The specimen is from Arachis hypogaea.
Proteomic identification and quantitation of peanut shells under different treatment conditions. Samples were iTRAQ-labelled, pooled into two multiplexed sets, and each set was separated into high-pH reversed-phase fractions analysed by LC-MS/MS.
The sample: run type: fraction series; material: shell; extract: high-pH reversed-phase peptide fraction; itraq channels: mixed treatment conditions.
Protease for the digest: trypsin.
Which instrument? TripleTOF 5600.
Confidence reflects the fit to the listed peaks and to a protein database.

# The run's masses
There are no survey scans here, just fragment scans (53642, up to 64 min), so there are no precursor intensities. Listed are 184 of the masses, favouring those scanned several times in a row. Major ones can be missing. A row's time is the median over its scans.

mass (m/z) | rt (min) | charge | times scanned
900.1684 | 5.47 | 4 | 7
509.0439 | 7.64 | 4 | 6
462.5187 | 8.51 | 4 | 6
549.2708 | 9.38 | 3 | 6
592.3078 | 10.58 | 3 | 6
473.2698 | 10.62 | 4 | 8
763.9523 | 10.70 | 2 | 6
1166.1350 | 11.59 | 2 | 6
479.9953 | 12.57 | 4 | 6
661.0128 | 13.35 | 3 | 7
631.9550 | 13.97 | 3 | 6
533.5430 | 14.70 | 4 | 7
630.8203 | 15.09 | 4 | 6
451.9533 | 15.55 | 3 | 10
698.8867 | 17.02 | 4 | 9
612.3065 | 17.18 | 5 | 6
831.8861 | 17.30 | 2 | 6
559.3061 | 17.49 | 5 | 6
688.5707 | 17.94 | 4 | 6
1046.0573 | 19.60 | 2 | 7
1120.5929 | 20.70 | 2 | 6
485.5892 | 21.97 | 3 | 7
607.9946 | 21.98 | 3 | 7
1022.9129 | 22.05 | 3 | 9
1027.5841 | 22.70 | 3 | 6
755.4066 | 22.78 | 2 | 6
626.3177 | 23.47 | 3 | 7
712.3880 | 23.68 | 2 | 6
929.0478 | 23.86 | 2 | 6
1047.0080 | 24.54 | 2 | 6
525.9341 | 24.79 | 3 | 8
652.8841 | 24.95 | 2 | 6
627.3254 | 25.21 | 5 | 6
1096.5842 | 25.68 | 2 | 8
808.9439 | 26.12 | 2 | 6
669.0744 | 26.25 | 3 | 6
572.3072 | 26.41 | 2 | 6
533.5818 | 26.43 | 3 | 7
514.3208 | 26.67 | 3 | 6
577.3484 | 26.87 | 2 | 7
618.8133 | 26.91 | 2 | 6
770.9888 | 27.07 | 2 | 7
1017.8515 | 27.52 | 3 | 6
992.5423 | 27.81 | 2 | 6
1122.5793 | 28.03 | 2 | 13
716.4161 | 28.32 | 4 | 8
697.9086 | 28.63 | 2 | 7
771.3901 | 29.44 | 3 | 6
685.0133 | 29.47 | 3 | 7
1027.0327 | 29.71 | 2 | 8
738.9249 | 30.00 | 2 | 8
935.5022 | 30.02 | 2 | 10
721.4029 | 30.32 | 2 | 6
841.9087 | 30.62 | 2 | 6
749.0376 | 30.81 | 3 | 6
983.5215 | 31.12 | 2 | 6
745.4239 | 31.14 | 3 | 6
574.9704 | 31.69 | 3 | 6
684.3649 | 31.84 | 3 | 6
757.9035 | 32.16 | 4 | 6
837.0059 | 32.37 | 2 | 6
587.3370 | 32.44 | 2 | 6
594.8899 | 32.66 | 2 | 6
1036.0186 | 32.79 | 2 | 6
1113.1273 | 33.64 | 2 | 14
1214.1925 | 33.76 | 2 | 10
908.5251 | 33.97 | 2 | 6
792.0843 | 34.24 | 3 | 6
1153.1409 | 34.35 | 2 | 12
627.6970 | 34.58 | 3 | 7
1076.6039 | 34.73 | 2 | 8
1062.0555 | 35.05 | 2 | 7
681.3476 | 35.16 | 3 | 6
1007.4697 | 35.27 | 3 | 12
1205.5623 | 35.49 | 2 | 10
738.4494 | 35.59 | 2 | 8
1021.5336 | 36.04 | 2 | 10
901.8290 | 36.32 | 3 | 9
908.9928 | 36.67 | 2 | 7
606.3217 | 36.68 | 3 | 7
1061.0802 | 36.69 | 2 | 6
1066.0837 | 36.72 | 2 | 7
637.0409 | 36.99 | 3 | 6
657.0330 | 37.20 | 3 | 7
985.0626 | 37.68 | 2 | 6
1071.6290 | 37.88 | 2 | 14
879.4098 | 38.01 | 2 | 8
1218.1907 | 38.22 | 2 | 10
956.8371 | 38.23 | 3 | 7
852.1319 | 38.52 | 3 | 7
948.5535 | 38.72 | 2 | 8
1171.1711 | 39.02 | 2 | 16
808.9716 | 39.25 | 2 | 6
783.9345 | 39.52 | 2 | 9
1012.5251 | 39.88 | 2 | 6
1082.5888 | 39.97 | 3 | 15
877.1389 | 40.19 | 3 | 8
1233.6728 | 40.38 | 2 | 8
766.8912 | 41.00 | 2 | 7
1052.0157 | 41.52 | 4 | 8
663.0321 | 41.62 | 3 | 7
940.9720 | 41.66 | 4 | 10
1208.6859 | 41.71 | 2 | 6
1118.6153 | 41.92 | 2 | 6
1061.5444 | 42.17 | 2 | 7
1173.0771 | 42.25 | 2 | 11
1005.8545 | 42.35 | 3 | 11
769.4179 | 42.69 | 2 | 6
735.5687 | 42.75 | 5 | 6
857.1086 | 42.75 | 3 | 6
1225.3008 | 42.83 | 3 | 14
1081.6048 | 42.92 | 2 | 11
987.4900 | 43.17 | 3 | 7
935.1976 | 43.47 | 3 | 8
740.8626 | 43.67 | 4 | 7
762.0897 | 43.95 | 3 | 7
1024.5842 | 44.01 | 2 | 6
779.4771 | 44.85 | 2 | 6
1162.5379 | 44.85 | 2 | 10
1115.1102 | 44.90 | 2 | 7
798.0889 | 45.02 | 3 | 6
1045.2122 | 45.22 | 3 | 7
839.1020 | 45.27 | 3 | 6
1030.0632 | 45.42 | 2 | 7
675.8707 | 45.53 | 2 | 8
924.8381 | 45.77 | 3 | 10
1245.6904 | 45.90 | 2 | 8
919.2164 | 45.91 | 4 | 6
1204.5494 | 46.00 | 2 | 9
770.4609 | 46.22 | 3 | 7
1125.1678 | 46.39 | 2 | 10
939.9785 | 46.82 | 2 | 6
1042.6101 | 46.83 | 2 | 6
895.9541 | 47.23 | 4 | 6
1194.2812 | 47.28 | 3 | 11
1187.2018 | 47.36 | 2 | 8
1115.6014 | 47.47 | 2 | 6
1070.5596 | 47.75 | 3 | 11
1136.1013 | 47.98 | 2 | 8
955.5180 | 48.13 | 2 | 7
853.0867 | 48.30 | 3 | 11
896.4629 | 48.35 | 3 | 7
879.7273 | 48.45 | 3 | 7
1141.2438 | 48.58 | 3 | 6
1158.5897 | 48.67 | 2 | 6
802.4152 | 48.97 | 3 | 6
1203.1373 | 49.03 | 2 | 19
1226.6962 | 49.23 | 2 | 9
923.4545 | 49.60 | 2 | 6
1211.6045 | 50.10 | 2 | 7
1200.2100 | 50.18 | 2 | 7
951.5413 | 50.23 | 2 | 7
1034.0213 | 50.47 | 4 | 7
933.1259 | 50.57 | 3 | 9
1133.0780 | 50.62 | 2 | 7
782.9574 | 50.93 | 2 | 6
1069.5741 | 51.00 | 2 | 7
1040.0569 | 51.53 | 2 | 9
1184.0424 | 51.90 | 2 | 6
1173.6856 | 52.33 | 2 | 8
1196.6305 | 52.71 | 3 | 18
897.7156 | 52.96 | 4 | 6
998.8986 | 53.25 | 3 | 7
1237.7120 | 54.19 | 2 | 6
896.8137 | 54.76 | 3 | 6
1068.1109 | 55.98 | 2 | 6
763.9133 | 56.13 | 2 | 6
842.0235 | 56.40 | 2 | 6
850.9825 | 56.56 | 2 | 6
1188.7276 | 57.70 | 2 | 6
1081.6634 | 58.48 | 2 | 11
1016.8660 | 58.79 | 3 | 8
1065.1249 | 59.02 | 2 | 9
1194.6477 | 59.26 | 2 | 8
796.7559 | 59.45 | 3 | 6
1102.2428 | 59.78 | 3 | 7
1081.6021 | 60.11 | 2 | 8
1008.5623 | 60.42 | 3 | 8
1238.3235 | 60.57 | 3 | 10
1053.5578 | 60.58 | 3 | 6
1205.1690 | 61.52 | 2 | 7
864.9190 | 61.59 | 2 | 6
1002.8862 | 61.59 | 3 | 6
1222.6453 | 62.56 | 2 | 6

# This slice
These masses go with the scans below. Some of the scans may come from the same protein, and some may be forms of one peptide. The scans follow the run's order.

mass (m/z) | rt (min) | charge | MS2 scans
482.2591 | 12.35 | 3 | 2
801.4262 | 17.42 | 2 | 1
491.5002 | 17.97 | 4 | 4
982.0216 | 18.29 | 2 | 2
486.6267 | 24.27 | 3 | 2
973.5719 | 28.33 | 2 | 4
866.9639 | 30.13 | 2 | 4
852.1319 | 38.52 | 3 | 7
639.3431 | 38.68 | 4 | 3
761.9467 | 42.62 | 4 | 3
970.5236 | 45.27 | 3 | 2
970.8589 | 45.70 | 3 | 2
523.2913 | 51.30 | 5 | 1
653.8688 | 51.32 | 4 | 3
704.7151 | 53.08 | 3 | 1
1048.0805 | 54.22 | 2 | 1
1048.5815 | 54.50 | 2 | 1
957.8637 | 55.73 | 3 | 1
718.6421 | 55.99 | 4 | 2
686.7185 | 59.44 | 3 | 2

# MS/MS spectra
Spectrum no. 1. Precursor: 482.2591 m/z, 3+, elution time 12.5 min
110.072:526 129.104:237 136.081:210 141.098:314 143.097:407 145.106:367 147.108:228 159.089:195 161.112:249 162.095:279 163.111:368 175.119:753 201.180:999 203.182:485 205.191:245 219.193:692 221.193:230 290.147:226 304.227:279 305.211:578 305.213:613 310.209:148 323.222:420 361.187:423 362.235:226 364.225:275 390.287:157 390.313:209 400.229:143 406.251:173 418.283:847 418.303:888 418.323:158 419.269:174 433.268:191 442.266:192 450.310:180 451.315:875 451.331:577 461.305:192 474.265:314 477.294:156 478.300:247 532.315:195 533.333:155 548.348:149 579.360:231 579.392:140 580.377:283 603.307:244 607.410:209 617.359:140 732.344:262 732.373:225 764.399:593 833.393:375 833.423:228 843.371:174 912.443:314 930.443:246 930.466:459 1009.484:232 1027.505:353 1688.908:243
Potential peptides: {"(+304.21)-IPPTEEIADR": "99%"}
Peak identities:
- 418.303: b1
- 175.119: y1
- 305.213: cleaved tag
- 361.187: y3
- 833.393: y7
- 1027.505: y9
- 474.265: y4
- 912.443: y8-H2O
- 732.344: y6
- 930.443: y8
- 603.307: y5
- 1009.484: y9-H2O
- 290.147: y2

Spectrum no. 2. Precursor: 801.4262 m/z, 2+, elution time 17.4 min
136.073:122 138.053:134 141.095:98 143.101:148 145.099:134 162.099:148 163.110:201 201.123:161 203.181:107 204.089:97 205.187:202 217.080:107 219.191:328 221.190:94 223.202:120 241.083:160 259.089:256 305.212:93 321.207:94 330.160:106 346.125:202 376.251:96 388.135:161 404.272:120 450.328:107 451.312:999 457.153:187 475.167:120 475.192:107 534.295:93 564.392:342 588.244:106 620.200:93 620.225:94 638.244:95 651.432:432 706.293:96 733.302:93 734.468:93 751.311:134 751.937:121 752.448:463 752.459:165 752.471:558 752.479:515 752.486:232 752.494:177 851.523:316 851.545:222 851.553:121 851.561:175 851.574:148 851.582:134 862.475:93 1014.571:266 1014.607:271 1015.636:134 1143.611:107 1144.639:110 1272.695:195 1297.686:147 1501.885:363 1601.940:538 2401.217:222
Potential peptides: {"ISEEEYVTSIK(+304.21)": "99%"}
Peak identities:
- 451.312: y1
- 752.479: y4
- 651.432: y3
- 1014.607: y6
- 346.125: SEE internal
- 1272.695: y8
- 201.123: b2
- 388.135: EEE internal
- 751.311: b6
- 136.073: Imm-Y
- 851.553: y5
- 475.167: SEEE internal
- 330.160: b3
- 588.244: b5
- 305.212: cleaved tag
- 733.302: b6-H2O
- 734.468: y4-H2O

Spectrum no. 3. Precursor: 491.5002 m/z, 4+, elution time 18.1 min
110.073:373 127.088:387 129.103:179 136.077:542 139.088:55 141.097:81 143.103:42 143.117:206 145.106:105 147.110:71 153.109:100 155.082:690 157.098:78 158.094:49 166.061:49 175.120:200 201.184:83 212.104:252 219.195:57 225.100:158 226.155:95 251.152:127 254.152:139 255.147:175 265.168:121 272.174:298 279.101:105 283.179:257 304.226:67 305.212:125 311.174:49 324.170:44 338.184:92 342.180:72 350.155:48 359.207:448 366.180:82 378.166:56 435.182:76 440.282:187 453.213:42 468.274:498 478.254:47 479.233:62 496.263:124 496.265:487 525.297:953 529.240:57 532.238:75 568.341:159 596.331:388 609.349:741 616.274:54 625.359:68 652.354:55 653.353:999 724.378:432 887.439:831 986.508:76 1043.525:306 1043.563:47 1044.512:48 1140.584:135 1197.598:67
Potential peptides: {"(+304.21)-YGAGIGPGVYDIHSPR": "99%"}
Peak identities:
- 653.353: b4
- 525.297: b2
- 887.439: y7
- 609.349: y5
- 155.082: GP internal
- 136.077: Imm-Y
- 468.274: b1
- 359.207: y3
- 724.378: y6
- 596.331: b3
- 127.088: GP-CO internal
- 110.073: Imm-H
- 1043.525: y9
- 272.174: y2
- 212.104: GPG internal
- 175.120: y1
- 440.282: a1
- 129.103: GV-CO internal
- 255.147: y2-NH3
- 568.341: a3
- 225.100: HS internal
- 254.152: PGV internal
- 1140.584: y10
- 251.152: IH internal
- 305.212: cleaved tag
- 496.263: y4
- 279.101: YD internal
- 338.184: IHS internal
- 366.180: DIH internal
- 157.098: GV internal
- 986.508: y8
- 532.238: PGVYD internal
- 342.180: y3-NH3
- 625.359: a4
- 1197.598: y11
- 479.233: y4-NH3
- 529.240: YDIH internal
- 378.166: VYD internal
- 158.094: y1-NH3
- 311.174: GPGV internal
- 478.254: y4-H2O
- 453.213: DIHS internal

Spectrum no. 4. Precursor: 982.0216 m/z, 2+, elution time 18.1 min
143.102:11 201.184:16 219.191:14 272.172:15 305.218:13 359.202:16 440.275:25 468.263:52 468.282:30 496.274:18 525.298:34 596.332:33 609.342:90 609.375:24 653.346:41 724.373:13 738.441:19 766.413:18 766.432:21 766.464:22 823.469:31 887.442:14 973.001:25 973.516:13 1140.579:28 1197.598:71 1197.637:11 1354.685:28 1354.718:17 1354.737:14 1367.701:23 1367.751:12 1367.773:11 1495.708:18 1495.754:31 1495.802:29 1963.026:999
The same neutral mass as scan 3, at another charge and at about the same time. The peaks in common include scan 3's b4, y2, y3, y5, y6, y7, y10 and y11.
Potential peptides: {"(+304.21)-YGAGIGPGVYDIHSPR": "99%"}
Peak identities:
- 1963.026: prec
- 609.342: y5
- 1197.598: y11
- 653.346: b4
- 525.298: b2
- 596.332: b3
- 1495.754: y15
- 823.469: b6
- 468.282: b1
- 1140.579: y10
- 1354.685: b11
- 973.001: prec-H2O++
- 440.275: a1
- 1367.701: y13
- 766.432: b5
- 738.441: a5
- 359.202: y3
- 272.172: y2
- 887.442: y7
- 973.516: prec-NH3++
- 724.373: y6

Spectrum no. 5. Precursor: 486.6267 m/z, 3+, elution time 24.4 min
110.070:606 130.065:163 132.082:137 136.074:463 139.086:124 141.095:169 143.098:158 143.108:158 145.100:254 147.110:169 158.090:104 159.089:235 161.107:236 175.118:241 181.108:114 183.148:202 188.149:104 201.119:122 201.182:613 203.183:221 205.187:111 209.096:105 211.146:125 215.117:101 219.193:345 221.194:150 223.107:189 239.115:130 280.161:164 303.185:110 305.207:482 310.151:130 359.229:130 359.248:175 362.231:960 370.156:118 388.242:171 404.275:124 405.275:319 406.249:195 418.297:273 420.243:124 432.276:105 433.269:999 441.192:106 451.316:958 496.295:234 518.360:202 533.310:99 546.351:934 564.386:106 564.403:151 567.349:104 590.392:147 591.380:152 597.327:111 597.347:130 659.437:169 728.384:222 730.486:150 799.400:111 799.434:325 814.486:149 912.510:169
Potential peptides: {"(+304.21)-GAILAMTHALR": "99%"}
Peak identities:
- 433.269: b2
- 362.231: b1
- 546.351: b3
- 110.070: Imm-H
- 799.434: y7
- 405.275: a2
- 175.118: y1
- 496.295: y4
- 728.384: y6
- 518.360: a3
- 659.437: b4
- 912.510: y8
- 730.486: b5
- 310.151: THA internal
- 597.347: y5
- 370.156: MTH internal
- 441.192: AMTH internal
- 158.090: y1-NH3

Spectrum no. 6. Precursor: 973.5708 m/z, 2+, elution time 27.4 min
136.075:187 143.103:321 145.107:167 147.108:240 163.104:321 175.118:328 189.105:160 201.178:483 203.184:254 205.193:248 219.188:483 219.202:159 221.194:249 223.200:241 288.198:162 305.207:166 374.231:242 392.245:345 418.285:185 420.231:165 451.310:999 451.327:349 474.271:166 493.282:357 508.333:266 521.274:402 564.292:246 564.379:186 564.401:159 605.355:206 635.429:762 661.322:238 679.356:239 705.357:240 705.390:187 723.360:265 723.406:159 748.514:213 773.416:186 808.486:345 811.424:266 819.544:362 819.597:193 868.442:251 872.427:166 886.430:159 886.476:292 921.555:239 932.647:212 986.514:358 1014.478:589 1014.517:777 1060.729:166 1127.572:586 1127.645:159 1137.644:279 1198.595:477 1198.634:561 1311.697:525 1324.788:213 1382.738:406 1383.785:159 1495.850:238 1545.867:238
Potential peptides: {"(+304.21)-SETTYQIALAIK(+304.21)": "99%"}
Peak identities:
- 451.310: y1
- 1014.517: b6
- 635.429: y3
- 1127.572: b7
- 1198.634: b8
- 1311.697: b9
- 1382.738: b10
- 521.274: b2
- 819.544: y5
- 493.282: a2
- 392.245: b1
- 868.442: b5-H2O
- 705.357: b4-H2O
- 1495.850: b11
- 748.514: y4
- 1324.788: y9
- 932.647: y6
- 136.075: Imm-Y
- 564.401: y2
- 886.430: b5

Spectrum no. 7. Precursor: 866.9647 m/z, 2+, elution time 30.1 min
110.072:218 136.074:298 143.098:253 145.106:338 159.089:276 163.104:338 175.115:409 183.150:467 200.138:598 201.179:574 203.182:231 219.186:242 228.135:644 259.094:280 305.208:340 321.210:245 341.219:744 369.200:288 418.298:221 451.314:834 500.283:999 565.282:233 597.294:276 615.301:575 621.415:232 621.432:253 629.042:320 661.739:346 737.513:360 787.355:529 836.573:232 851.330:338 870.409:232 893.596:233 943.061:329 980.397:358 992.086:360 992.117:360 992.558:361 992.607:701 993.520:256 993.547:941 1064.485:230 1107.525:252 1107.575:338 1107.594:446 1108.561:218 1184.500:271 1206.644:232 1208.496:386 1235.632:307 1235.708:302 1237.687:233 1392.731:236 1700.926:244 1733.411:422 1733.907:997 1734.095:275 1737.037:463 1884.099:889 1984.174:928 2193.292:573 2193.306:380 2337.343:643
Potential peptides: {"NILWVNPDC(+57.02)GLK(+304.21)": "99%"}
Peak identities:
- 993.547: y6
- 451.314: y1
- 341.219: b3
- 228.135: b2
- 200.138: a2
- 1107.575: y7
- 159.089: Imm-W
- 621.432: y3
- 1392.731: y9
- 1206.644: y8

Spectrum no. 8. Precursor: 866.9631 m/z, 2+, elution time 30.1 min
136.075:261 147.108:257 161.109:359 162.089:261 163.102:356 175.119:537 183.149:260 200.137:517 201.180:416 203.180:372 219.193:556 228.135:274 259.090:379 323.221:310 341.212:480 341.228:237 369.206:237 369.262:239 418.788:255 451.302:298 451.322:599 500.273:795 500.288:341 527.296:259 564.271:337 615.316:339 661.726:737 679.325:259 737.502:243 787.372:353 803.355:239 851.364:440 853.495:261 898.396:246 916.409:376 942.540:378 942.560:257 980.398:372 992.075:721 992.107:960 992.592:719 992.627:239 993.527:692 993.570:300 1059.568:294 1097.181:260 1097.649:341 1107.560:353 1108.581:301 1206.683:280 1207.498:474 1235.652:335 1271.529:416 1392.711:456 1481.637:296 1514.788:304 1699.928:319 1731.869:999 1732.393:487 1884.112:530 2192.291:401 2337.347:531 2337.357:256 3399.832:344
The same precursor as scan 7 and at about the same time. Shared peaks include scan 7's b2, b3, y1, y6, y7 and y9.
Potential peptides: {"NILWVNPDC(+57.02)GLK(+304.21)": "80%"}
Peak identities:
- 993.527: y6
- 451.322: y1
- 200.137: a2
- 341.212: b3
- 1392.711: y9
- 1107.560: y7
- 228.135: b2
- 527.296: b4

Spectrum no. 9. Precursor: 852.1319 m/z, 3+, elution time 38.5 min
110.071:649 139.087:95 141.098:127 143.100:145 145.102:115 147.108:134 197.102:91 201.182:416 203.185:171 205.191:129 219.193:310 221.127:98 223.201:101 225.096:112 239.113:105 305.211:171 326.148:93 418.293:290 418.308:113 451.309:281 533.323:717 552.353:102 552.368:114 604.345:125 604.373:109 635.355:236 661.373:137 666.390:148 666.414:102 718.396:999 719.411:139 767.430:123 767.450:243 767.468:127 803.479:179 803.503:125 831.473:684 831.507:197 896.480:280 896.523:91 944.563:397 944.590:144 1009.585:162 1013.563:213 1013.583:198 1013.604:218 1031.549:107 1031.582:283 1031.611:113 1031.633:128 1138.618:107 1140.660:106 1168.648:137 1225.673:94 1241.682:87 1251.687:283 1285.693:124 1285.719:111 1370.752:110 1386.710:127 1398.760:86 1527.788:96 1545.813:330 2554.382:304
Potential peptides: {"(+304.21)-LDAGGILSHTFELETNTK(+304.21)": "99%"}
Peak identities:
- 718.396: b5
- 533.323: b2
- 831.473: b6
- 110.071: Imm-H
- 944.563: b7
- 1545.813: b12
- 2554.382: prec
- 418.293: b1
- 1251.687: b10-H2O
- 451.309: y1
- 896.480: y5
- 767.450: y4
- 635.355: b10++
- 1013.583: b8-H2O
- 305.211: cleaved tag
- 1009.585: y6
- 661.373: b4
- 1168.648: b9
- 1386.710: y9
- 604.345: b3
- 1285.693: y8
- 552.368: y2
- 1031.611: b8
- 225.096: SH internal
- 1138.618: y7
- 1140.660: a9
- 239.113: HT internal
- 666.414: y3
- 1527.788: b12-H2O
- 197.102: SH-CO internal
- 1398.760: b11-H2O

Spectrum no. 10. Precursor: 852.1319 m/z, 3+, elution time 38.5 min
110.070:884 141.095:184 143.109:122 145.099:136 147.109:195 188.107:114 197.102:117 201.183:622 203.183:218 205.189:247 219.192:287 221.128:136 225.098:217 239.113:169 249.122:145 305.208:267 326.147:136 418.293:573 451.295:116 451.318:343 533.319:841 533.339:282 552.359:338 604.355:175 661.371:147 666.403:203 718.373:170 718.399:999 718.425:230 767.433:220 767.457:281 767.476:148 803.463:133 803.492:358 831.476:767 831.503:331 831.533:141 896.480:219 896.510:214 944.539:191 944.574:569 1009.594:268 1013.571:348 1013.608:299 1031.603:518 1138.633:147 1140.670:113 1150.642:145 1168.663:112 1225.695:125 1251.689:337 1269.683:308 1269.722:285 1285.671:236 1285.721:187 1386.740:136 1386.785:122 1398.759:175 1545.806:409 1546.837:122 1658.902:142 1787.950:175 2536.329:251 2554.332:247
Same precursor as scan 9 and at about the same time. Recurring here: scan 9's y1, y2, y3, y4, y6, y7, y8 and y9.
Potential peptides: {"(+304.21)-LDAGGILSHTFELETNTK(+304.21)": "99%"}
Peak identities:
- 718.399: b5
- 110.070: Imm-H
- 533.319: b2
- 831.476: b6
- 418.293: b1
- 944.574: b7
- 1031.603: b8
- 1545.806: b12
- 803.492: a6
- 451.318: y1
- 552.359: y2
- 1251.689: b10-H2O
- 1013.608: b8-H2O
- 1269.722: b10
- 767.457: y4
- 1009.594: y6
- 1285.671: y8
- 225.098: SH internal
- 896.510: y5
- 666.403: y3
- 1787.950: b14
- 604.355: b3
- 1398.759: b11-H2O
- 239.113: HT internal
- 661.371: b4
- 1138.633: y7
- 1150.642: b9-H2O
- 249.122: TF internal
- 1658.902: b13
- 1386.740: y9
- 221.128: TF-CO internal
- 326.147: SHT internal
- 197.102: SH-CO internal
- 1140.670: a9
- 1168.663: b9

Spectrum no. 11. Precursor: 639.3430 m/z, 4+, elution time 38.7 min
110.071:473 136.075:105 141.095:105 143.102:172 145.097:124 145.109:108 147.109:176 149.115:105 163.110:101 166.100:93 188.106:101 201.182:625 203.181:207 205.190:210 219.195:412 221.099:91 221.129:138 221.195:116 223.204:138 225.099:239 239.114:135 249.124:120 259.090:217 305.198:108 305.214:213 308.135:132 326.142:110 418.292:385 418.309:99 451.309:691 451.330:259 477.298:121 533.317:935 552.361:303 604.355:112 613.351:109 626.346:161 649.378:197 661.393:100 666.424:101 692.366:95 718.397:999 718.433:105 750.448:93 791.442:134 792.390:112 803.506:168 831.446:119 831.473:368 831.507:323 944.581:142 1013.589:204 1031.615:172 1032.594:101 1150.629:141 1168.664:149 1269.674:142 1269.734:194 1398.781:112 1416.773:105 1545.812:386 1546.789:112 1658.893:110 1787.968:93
The same neutral mass as scan 9, in a different charge state and at about the same time. Shared peaks include scan 9's b5, b6, b7, b8, b9, b12, y1 and y2.
Potential peptides: {"(+304.21)-LDAGGILSHTFELETNTK(+304.21)": "99%"}
Peak identities:
- 718.397: b5
- 533.317: b2
- 451.309: y1
- 110.071: Imm-H
- 1545.812: b12
- 418.292: b1
- 831.473: b6
- 552.361: y2
- 225.099: SH internal
- 1013.589: b8-H2O
- 649.378: y3-NH3
- 1269.734: b10
- 1031.615: b8
- 626.346: b10-H2O++
- 1168.664: b9
- 944.581: b7
- 1150.629: b9-H2O
- 221.129: TF-CO internal
- 239.114: HT internal
- 308.135: SHT-H2O internal
- 249.124: TF internal
- 604.355: b3
- 1398.781: b11-H2O
- 1658.893: b13
- 326.142: SHT internal
- 1416.773: b11
- 661.393: b4
- 1787.968: b14

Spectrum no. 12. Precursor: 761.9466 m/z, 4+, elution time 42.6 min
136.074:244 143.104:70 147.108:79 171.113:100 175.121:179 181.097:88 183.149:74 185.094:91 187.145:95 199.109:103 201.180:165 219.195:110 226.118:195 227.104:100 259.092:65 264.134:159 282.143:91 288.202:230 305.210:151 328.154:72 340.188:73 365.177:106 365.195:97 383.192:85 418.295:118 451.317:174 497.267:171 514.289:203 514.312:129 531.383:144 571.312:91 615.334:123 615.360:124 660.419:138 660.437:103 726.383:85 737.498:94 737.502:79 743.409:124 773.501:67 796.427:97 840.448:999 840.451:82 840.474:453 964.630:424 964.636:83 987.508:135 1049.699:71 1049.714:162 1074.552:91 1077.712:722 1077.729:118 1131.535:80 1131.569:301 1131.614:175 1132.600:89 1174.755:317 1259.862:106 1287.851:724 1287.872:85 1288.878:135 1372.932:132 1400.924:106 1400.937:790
Potential peptides: {"(+304.21)-K(+304.21)LNLPILPTTTIGSFPQTPELR": "99%"}
Peak identities:
- 1400.937: b7
- 1287.851: b6
- 1174.755: b5
- 1131.569: y10
- 288.202: y2
- 514.289: y4
- 175.121: y1
- 497.267: y4-NH3
- 305.210: cleaved tag
- 987.508: y8
- 743.409: y6
- 615.334: y5
- 1077.729: b4
- 1259.862: a6
- 1074.552: y9
- 726.383: y6-NH3
- 964.636: b3
- 840.451: y7
- 737.502: b1

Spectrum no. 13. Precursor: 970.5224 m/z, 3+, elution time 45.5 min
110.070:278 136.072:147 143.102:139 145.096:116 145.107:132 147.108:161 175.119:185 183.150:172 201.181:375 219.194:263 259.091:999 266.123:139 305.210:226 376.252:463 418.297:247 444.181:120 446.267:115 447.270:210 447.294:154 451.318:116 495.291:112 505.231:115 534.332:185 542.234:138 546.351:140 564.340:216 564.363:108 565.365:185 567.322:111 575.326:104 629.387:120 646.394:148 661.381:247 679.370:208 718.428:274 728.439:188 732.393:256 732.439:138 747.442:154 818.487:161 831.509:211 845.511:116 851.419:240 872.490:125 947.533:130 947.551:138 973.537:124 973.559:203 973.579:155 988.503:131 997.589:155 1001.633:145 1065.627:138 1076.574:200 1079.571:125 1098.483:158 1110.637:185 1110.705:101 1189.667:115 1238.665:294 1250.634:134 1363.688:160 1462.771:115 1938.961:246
Potential peptides: {"(+304.21)-AAVNALQHQPIVNAVIDGDDIIYR": "90%"}
Peak identities:
- 376.252: b1
- 110.070: Imm-H
- 851.419: y7
- 305.210: cleaved tag
- 564.340: y4
- 679.370: y5
- 175.119: y1
- 1363.688: y12
- 447.294: b2
- 546.351: b3
- 1462.771: y13

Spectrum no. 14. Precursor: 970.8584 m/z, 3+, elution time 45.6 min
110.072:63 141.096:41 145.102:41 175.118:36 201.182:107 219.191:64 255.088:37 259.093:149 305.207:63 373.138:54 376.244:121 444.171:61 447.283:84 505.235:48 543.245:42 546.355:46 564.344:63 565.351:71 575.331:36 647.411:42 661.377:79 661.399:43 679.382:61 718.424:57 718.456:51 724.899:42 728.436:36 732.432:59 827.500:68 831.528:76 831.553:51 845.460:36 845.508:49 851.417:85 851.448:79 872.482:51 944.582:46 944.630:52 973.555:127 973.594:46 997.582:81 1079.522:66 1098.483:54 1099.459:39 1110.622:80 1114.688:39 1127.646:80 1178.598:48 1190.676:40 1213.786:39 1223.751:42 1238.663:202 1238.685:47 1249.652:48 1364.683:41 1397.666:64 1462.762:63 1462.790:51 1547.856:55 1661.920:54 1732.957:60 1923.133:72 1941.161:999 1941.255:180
Relative to scan 13, the neutral mass is about 1.01 Da heavier. Recurring here: that scan's b1, b2, b3, y1, y4, y5, y7 and y13.
Potential peptides: {"(+304.21)-AAVN(+0.98)ALQHQPIVNAVIDGDDIIYR": "99%"}
Peak identities:
- 973.555: b7
- 376.244: b1
- 851.417: y7
- 447.283: b2
- 1110.622: b8
- 661.377: b4
- 827.500: b6-H2O
- 1079.522: y9
- 564.344: y4
- 110.072: Imm-H
- 1462.762: y13
- 679.382: y5
- 1732.957: b14
- 732.432: b5
- 1547.856: b12
- 1661.920: b13
- 845.508: b6
- 1178.598: y10
- 1249.652: y11
- 1238.685: b9
- 546.355: b3
- 724.899: b11++
- 175.118: y1

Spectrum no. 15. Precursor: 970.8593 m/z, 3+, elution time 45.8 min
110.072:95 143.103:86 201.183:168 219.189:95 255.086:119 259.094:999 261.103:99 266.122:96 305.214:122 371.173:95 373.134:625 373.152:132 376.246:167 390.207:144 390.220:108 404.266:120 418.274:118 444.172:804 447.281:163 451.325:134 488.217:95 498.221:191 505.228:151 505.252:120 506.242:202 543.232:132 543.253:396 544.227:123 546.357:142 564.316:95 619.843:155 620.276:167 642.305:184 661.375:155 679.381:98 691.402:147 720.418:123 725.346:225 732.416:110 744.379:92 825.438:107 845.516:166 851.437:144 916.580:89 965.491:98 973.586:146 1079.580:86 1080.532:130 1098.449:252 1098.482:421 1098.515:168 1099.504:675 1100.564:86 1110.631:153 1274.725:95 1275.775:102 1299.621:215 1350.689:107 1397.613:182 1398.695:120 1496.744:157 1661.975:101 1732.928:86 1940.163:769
The same precursor as scan 14 and at about the same time. Recurring here: scan 14's b2, b3, b4, b5, b6, b8, y5 and y7.
Potential peptides: {"(+304.21)-AAVN(+0.98)ALQHQPIVNAVIDGDDIIYR": "70%"}
Peak identities:
- 376.246: b1
- 845.516: b6
- 447.281: b2
- 619.843: b9++
- 661.375: b4
- 1110.631: b8
- 851.437: y7
- 546.357: b3
- 305.214: cleaved tag
- 732.416: b5
- 679.381: y5
- 110.072: Imm-H

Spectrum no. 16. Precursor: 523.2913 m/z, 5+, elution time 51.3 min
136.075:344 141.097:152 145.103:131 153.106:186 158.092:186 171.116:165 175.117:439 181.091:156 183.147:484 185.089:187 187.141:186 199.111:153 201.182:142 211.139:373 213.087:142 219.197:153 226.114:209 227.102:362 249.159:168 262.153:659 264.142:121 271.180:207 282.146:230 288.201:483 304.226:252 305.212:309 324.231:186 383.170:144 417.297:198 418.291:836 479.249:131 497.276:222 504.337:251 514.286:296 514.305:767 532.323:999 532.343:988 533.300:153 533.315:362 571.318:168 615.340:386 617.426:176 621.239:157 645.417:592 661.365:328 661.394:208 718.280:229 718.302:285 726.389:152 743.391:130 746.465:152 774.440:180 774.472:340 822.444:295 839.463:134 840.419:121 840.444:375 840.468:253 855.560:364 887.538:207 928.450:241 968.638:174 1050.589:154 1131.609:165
Compared with scan 12, this peptide measures about 432.34 Da lighter. Shared peaks include that scan's y1, y2, y5, y6 and y7.
Potential peptides: {"(+304.21)-LNLPILPTTTIGSFPQTPELR": "99%"}
Peak identities:
- 532.343: b2
- 418.291: b1
- 514.305: y4
- 645.417: b3
- 288.201: y2
- 175.117: y1
- 615.340: y5
- 855.560: b5
- 305.212: cleaved tag
- 514.286: PTTTI internal
- 822.444: y7-H2O
- 840.468: y7
- 504.337: a2
- 497.276: y4-NH3
- 271.180: y2-NH3
- 158.092: y1-NH3
- 617.426: a3
- 968.638: b6
- 726.389: y6-NH3
- 743.391: y6

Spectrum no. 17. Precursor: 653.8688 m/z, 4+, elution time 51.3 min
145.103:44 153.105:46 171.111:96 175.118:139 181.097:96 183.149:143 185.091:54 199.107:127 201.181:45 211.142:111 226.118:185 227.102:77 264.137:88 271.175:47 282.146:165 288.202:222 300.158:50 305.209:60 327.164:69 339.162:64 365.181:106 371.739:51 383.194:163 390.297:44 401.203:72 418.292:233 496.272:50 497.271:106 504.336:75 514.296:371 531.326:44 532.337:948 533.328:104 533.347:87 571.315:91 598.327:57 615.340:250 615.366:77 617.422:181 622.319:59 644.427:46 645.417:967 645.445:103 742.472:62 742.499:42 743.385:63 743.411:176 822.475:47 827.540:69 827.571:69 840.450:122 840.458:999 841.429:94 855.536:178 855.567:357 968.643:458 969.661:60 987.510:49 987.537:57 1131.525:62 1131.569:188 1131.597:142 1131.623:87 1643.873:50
Same neutral mass as scan 16, in a different charge state and at about the same time. The peaks in common include that scan's b3, b5, b6, y1, y2, y4, y5 and y7.
Potential peptides: {"(+304.21)-LNLPILPTTTIGSFPQTPELR": "99%"}
Peak identities:
- 840.458: y7
- 645.417: b3
- 532.337: b2
- 968.643: b6
- 514.296: y4
- 855.567: b5
- 615.340: y5
- 418.292: b1
- 288.202: y2
- 1131.569: y10
- 226.118: PQ internal
- 617.422: a3
- 743.411: y6
- 183.149: LP-CO internal
- 175.118: y1
- 199.107: PT internal
- 211.142: LP internal
- 497.271: y4-NH3
- 171.111: IG internal
- 181.097: PT-H2O internal
- 227.102: PE internal
- 504.336: a2
- 401.203: PTTT internal
- 327.164: PQT internal
- 742.472: b4
- 305.209: cleaved tag
- 987.537: y8
- 598.327: y5-NH3
- 271.175: y2-NH3
- 390.297: a1

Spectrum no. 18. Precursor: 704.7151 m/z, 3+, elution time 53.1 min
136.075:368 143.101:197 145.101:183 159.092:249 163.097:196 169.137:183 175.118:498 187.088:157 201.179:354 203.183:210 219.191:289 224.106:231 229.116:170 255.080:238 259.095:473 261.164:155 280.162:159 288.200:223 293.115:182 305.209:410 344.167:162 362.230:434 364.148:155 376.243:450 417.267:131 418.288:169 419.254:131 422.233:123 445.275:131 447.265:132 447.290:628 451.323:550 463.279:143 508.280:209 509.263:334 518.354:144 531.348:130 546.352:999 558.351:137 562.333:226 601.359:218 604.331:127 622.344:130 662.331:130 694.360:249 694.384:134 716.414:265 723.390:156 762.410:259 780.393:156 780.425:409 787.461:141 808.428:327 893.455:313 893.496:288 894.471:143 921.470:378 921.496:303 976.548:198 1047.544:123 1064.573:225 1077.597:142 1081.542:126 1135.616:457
Potential peptides: {"(+304.21)-GM(+15.99)LTGPVTILNWSFVR via the M+1 peak": "99%"}
Peak identities:
- 175.118: y1
- 1135.616: y9
- 362.230: b1
- 305.209: cleaved tag
- 780.425: b5
- 509.263: b2
- 921.496: y7
- 716.414: b5-CH4SO
- 762.410: b5-H2O
- 159.092: Imm-W
- 694.360: y5
- 508.280: y4
- 976.548: b7
- 723.390: b4
- 1077.597: b8
- 558.351: b3-CH4SO
- 622.344: b3
- 604.331: b3-H2O

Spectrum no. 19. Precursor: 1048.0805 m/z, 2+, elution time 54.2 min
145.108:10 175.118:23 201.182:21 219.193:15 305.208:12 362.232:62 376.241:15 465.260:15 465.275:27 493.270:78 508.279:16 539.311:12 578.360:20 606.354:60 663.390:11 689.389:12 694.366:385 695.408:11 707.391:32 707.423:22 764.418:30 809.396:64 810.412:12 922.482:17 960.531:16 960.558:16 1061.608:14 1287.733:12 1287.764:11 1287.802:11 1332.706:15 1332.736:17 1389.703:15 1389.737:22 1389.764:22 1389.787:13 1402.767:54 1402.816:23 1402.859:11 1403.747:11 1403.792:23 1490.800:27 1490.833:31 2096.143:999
Potential peptides: {"(+304.21)-GMLTGPVTILNWSFVR": "99%"}
Peak identities:
- 694.366: y5
- 493.270: b2
- 362.232: b1
- 606.354: b3
- 707.391: b4
- 764.418: b5
- 465.275: a2
- 175.118: y1
- 578.360: a3
- 960.558: b7
- 508.279: y4
- 1061.608: b8
- 689.389: b4-H2O
- 1287.764: b10

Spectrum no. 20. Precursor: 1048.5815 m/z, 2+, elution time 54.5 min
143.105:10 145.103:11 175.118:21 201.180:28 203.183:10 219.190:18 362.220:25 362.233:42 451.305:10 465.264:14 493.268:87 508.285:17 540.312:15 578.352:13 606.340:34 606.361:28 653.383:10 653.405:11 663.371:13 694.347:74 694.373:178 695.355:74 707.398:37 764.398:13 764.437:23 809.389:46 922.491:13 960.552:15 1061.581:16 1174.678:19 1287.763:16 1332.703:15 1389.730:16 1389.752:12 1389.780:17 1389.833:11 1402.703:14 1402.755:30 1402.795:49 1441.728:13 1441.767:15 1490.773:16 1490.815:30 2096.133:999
Relative to scan 19, this peptide measures about 1.00 Da heavier. Shared peaks include scan 19's b2, b3, b4, b7, b10, y1, y4 and y5.
Potential peptides: {"(+304.21)-GMLTGPVTILN(+0.98)WSFVR": "99%"}
Peak identities:
- 694.373: y5
- 493.268: b2
- 1402.795: b11
- 809.389: y6
- 362.233: b1
- 707.398: b4
- 1490.815: y13
- 606.361: b3
- 764.437: b5
- 175.118: y1
- 1174.678: b9
- 508.285: y4
- 1287.763: b10
- 1061.581: b8
- 960.552: b7
- 922.491: y7
- 578.352: a3
- 1389.752: y12

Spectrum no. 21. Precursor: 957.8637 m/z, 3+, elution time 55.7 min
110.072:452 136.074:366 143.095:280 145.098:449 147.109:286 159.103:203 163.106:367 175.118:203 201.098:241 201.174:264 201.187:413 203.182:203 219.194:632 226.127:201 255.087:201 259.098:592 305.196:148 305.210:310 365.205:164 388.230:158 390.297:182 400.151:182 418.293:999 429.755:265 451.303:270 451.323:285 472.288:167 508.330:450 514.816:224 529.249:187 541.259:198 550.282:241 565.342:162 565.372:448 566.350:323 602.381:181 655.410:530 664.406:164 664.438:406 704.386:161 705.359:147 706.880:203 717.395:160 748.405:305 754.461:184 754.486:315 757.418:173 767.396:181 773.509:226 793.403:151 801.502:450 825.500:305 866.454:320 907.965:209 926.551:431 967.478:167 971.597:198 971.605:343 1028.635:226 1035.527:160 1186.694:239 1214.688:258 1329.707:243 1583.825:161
Potential peptides: {"(+304.21)-IFVHGLGWDTTAETLTAVFGK(+304.21)": "99%"}
Peak identities:
- 418.293: b1
- 655.410: y3
- 110.072: Imm-H
- 508.330: y2
- 801.502: b4
- 565.372: b2
- 926.551: y6
- 664.438: b3
- 866.454: b13++
- 754.486: y4
- 825.500: y5
- 451.323: y1
- 429.755: b5++
- 1214.688: b8
- 1329.707: b9
- 1028.635: b7
- 514.816: b7++
- 907.965: b14-H2O++
- 706.880: b10-H2O++
- 971.597: b6
- 390.297: a1
- 757.418: b11-H2O++

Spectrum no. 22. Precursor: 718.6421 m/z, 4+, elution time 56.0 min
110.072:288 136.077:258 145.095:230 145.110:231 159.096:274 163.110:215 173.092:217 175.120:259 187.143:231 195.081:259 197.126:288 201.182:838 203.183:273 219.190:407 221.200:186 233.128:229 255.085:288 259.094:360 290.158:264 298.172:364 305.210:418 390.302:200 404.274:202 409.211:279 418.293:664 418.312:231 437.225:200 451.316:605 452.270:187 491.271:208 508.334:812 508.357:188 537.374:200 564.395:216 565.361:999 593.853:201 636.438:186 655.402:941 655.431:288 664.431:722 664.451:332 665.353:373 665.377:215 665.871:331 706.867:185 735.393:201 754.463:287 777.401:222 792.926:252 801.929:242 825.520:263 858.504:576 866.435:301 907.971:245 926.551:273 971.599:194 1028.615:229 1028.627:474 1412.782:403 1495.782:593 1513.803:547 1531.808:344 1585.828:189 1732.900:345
Same neutral mass as scan 21, in a different charge state and at about the same time. Recurring here: that scan's b6, b7, b13++, y1, y2, y3, y5 and y6.
Potential peptides: {"(+304.21)-IFVHGLGWDTTAETLTAVFGK(+304.21)": "99%"}
Peak identities:
- 565.361: b2
- 655.402: y3
- 508.334: y2
- 664.431: b3
- 418.293: b1
- 451.316: y1
- 858.504: b5
- 1513.803: b11-H2O
- 305.210: cleaved tag
- 1412.782: b10-H2O
- 665.353: b9++
- 1531.808: b11
- 866.435: b13++
- 110.072: Imm-H
- 754.463: y4
- 926.551: y6
- 825.520: y5
- 792.926: b12-H2O++
- 907.971: b14-H2O++
- 801.929: b12++
- 145.095: TA-CO internal
- 1028.615: b7
- 173.092: TA internal
- 390.302: a1
- 537.374: a2
- 971.599: b6
- 636.438: a3
- 706.867: b10-H2O++

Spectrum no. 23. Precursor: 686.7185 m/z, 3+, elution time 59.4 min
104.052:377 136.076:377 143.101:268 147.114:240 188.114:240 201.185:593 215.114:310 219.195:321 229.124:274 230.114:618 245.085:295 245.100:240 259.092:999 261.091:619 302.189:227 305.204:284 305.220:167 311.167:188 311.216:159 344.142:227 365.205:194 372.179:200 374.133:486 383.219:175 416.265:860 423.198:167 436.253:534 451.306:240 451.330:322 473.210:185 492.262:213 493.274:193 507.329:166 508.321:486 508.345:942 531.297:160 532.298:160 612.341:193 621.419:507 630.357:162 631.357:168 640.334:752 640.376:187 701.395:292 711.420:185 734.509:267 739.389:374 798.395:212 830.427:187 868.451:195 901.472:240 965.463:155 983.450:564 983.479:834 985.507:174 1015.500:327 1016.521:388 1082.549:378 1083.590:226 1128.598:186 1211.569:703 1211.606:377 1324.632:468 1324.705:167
Potential peptides: {"(+304.21)-MGFVEDVELILGK(+304.21)": "99%"}
Peak identities:
- 508.345: y2
- 983.479: b6
- 640.334: b3
- 436.253: b1
- 621.419: y3
- 1082.549: b7
- 104.052: Imm-M
- 1211.606: b8
- 734.509: y4
- 868.451: b5
- 612.341: a3
- 493.274: b2
- 311.216: y3++
- 965.463: b6-H2O

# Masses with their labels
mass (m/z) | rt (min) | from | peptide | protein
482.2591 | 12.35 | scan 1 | (+304.21)-IPPTEEIADR | 5-methyltetrahydropteroyltriglutamate--homocysteine S-methyltransferase (A0A444YR86)
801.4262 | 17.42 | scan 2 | ISEEEYVTSIK(+304.21) | 5-methyltetrahydropteroyltriglutamate--homocysteine S-methyltransferase (A0A444YR86)
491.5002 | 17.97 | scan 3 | (+304.21)-YGAGIGPGVYDIHSPR | 5-methyltetrahydropteroyltriglutamate--homocysteine S-methyltransferase (A0A444YR86)
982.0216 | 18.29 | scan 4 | (+304.21)-YGAGIGPGVYDIHSPR | 5-methyltetrahydropteroyltriglutamate--homocysteine S-methyltransferase (A0A444YR86)
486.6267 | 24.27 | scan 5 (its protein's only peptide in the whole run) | (+304.21)-GAILAMTHALR | beta-ketoacyl-[acyl-carrier-protein] synthase I (A0A445AFP6) (rests on one peptide)
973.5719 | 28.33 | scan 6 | (+304.21)-SETTYQIALAIK(+304.21) | 5-methyltetrahydropteroyltriglutamate--homocysteine S-methyltransferase (A0A444YR86)
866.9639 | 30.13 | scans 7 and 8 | NILWVNPDC(+57.02)GLK(+304.21) | 5-methyltetrahydropteroyltriglutamate--homocysteine S-methyltransferase (A0A444YR86)
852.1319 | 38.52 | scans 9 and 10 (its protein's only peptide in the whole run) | (+304.21)-LDAGGILSHTFELETNTK(+304.21) | Translocon-associated protein subunit beta (A0A445CTT8) (rests on one peptide)
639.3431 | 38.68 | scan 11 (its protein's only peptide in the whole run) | (+304.21)-LDAGGILSHTFELETNTK(+304.21) | Translocon-associated protein subunit beta (A0A445CTT8) (rests on one peptide)
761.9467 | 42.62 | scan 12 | (+304.21)-K(+304.21)LNLPILPTTTIGSFPQTPELR | 5-methyltetrahydropteroyltriglutamate--homocysteine S-methyltransferase (A0A444YR86)
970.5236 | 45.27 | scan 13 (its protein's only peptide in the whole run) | (+304.21)-AAVNALQHQPIVNAVIDGDDIIYR | dihydrolipoyllysine-residue succinyltransferase (A0A445C3D4) (rests on one peptide)
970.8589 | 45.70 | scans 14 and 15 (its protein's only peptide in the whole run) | (+304.21)-AAVN(+0.98)ALQHQPIVNAVIDGDDIIYR | dihydrolipoyllysine-residue succinyltransferase (A0A445C3D4) (rests on one peptide)
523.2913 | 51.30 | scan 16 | (+304.21)-LNLPILPTTTIGSFPQTPELR | 5-methyltetrahydropteroyltriglutamate--homocysteine S-methyltransferase (A0A444YR86)
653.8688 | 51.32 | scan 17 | (+304.21)-LNLPILPTTTIGSFPQTPELR | 5-methyltetrahydropteroyltriglutamate--homocysteine S-methyltransferase (A0A444YR86)
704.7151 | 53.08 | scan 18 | (+304.21)-GM(+15.99)LTGPVTILNWSFVR via the M+1 peak | 5-methyltetrahydropteroyltriglutamate--homocysteine S-methyltransferase (A0A444YR86)
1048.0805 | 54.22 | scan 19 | (+304.21)-GMLTGPVTILNWSFVR | 5-methyltetrahydropteroyltriglutamate--homocysteine S-methyltransferase (A0A444YR86)
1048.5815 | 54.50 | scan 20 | (+304.21)-GMLTGPVTILN(+0.98)WSFVR | 5-methyltetrahydropteroyltriglutamate--homocysteine S-methyltransferase (A0A444YR86)
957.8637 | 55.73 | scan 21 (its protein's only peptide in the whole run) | (+304.21)-IFVHGLGWDTTAETLTAVFGK(+304.21) | RRM domain-containing protein (A0A445C4D6) (rests on one peptide)
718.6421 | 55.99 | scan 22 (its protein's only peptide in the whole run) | (+304.21)-IFVHGLGWDTTAETLTAVFGK(+304.21) | RRM domain-containing protein (A0A445C4D6) (rests on one peptide)
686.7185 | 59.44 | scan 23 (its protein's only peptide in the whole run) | (+304.21)-MGFVEDVELILGK(+304.21) | DEAD-box ATP-dependent RNA helicase 7 (A0A445D5G6) (rests on one peptide)

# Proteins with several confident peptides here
- Scans 1, 2, 3, 4, 6, 7, 12, 16, 17, 18, 19 and 20: 8 peptides of 5-methyltetrahydropteroyltriglutamate--homocysteine S-methyltransferase (Ahy_B06g084100, A0A444YR86). These scans cover residues 464-485, 496-506, 594-609, 615-626, 727-752 and 763-774 of its 801 residues. Scan 8 may belong here too.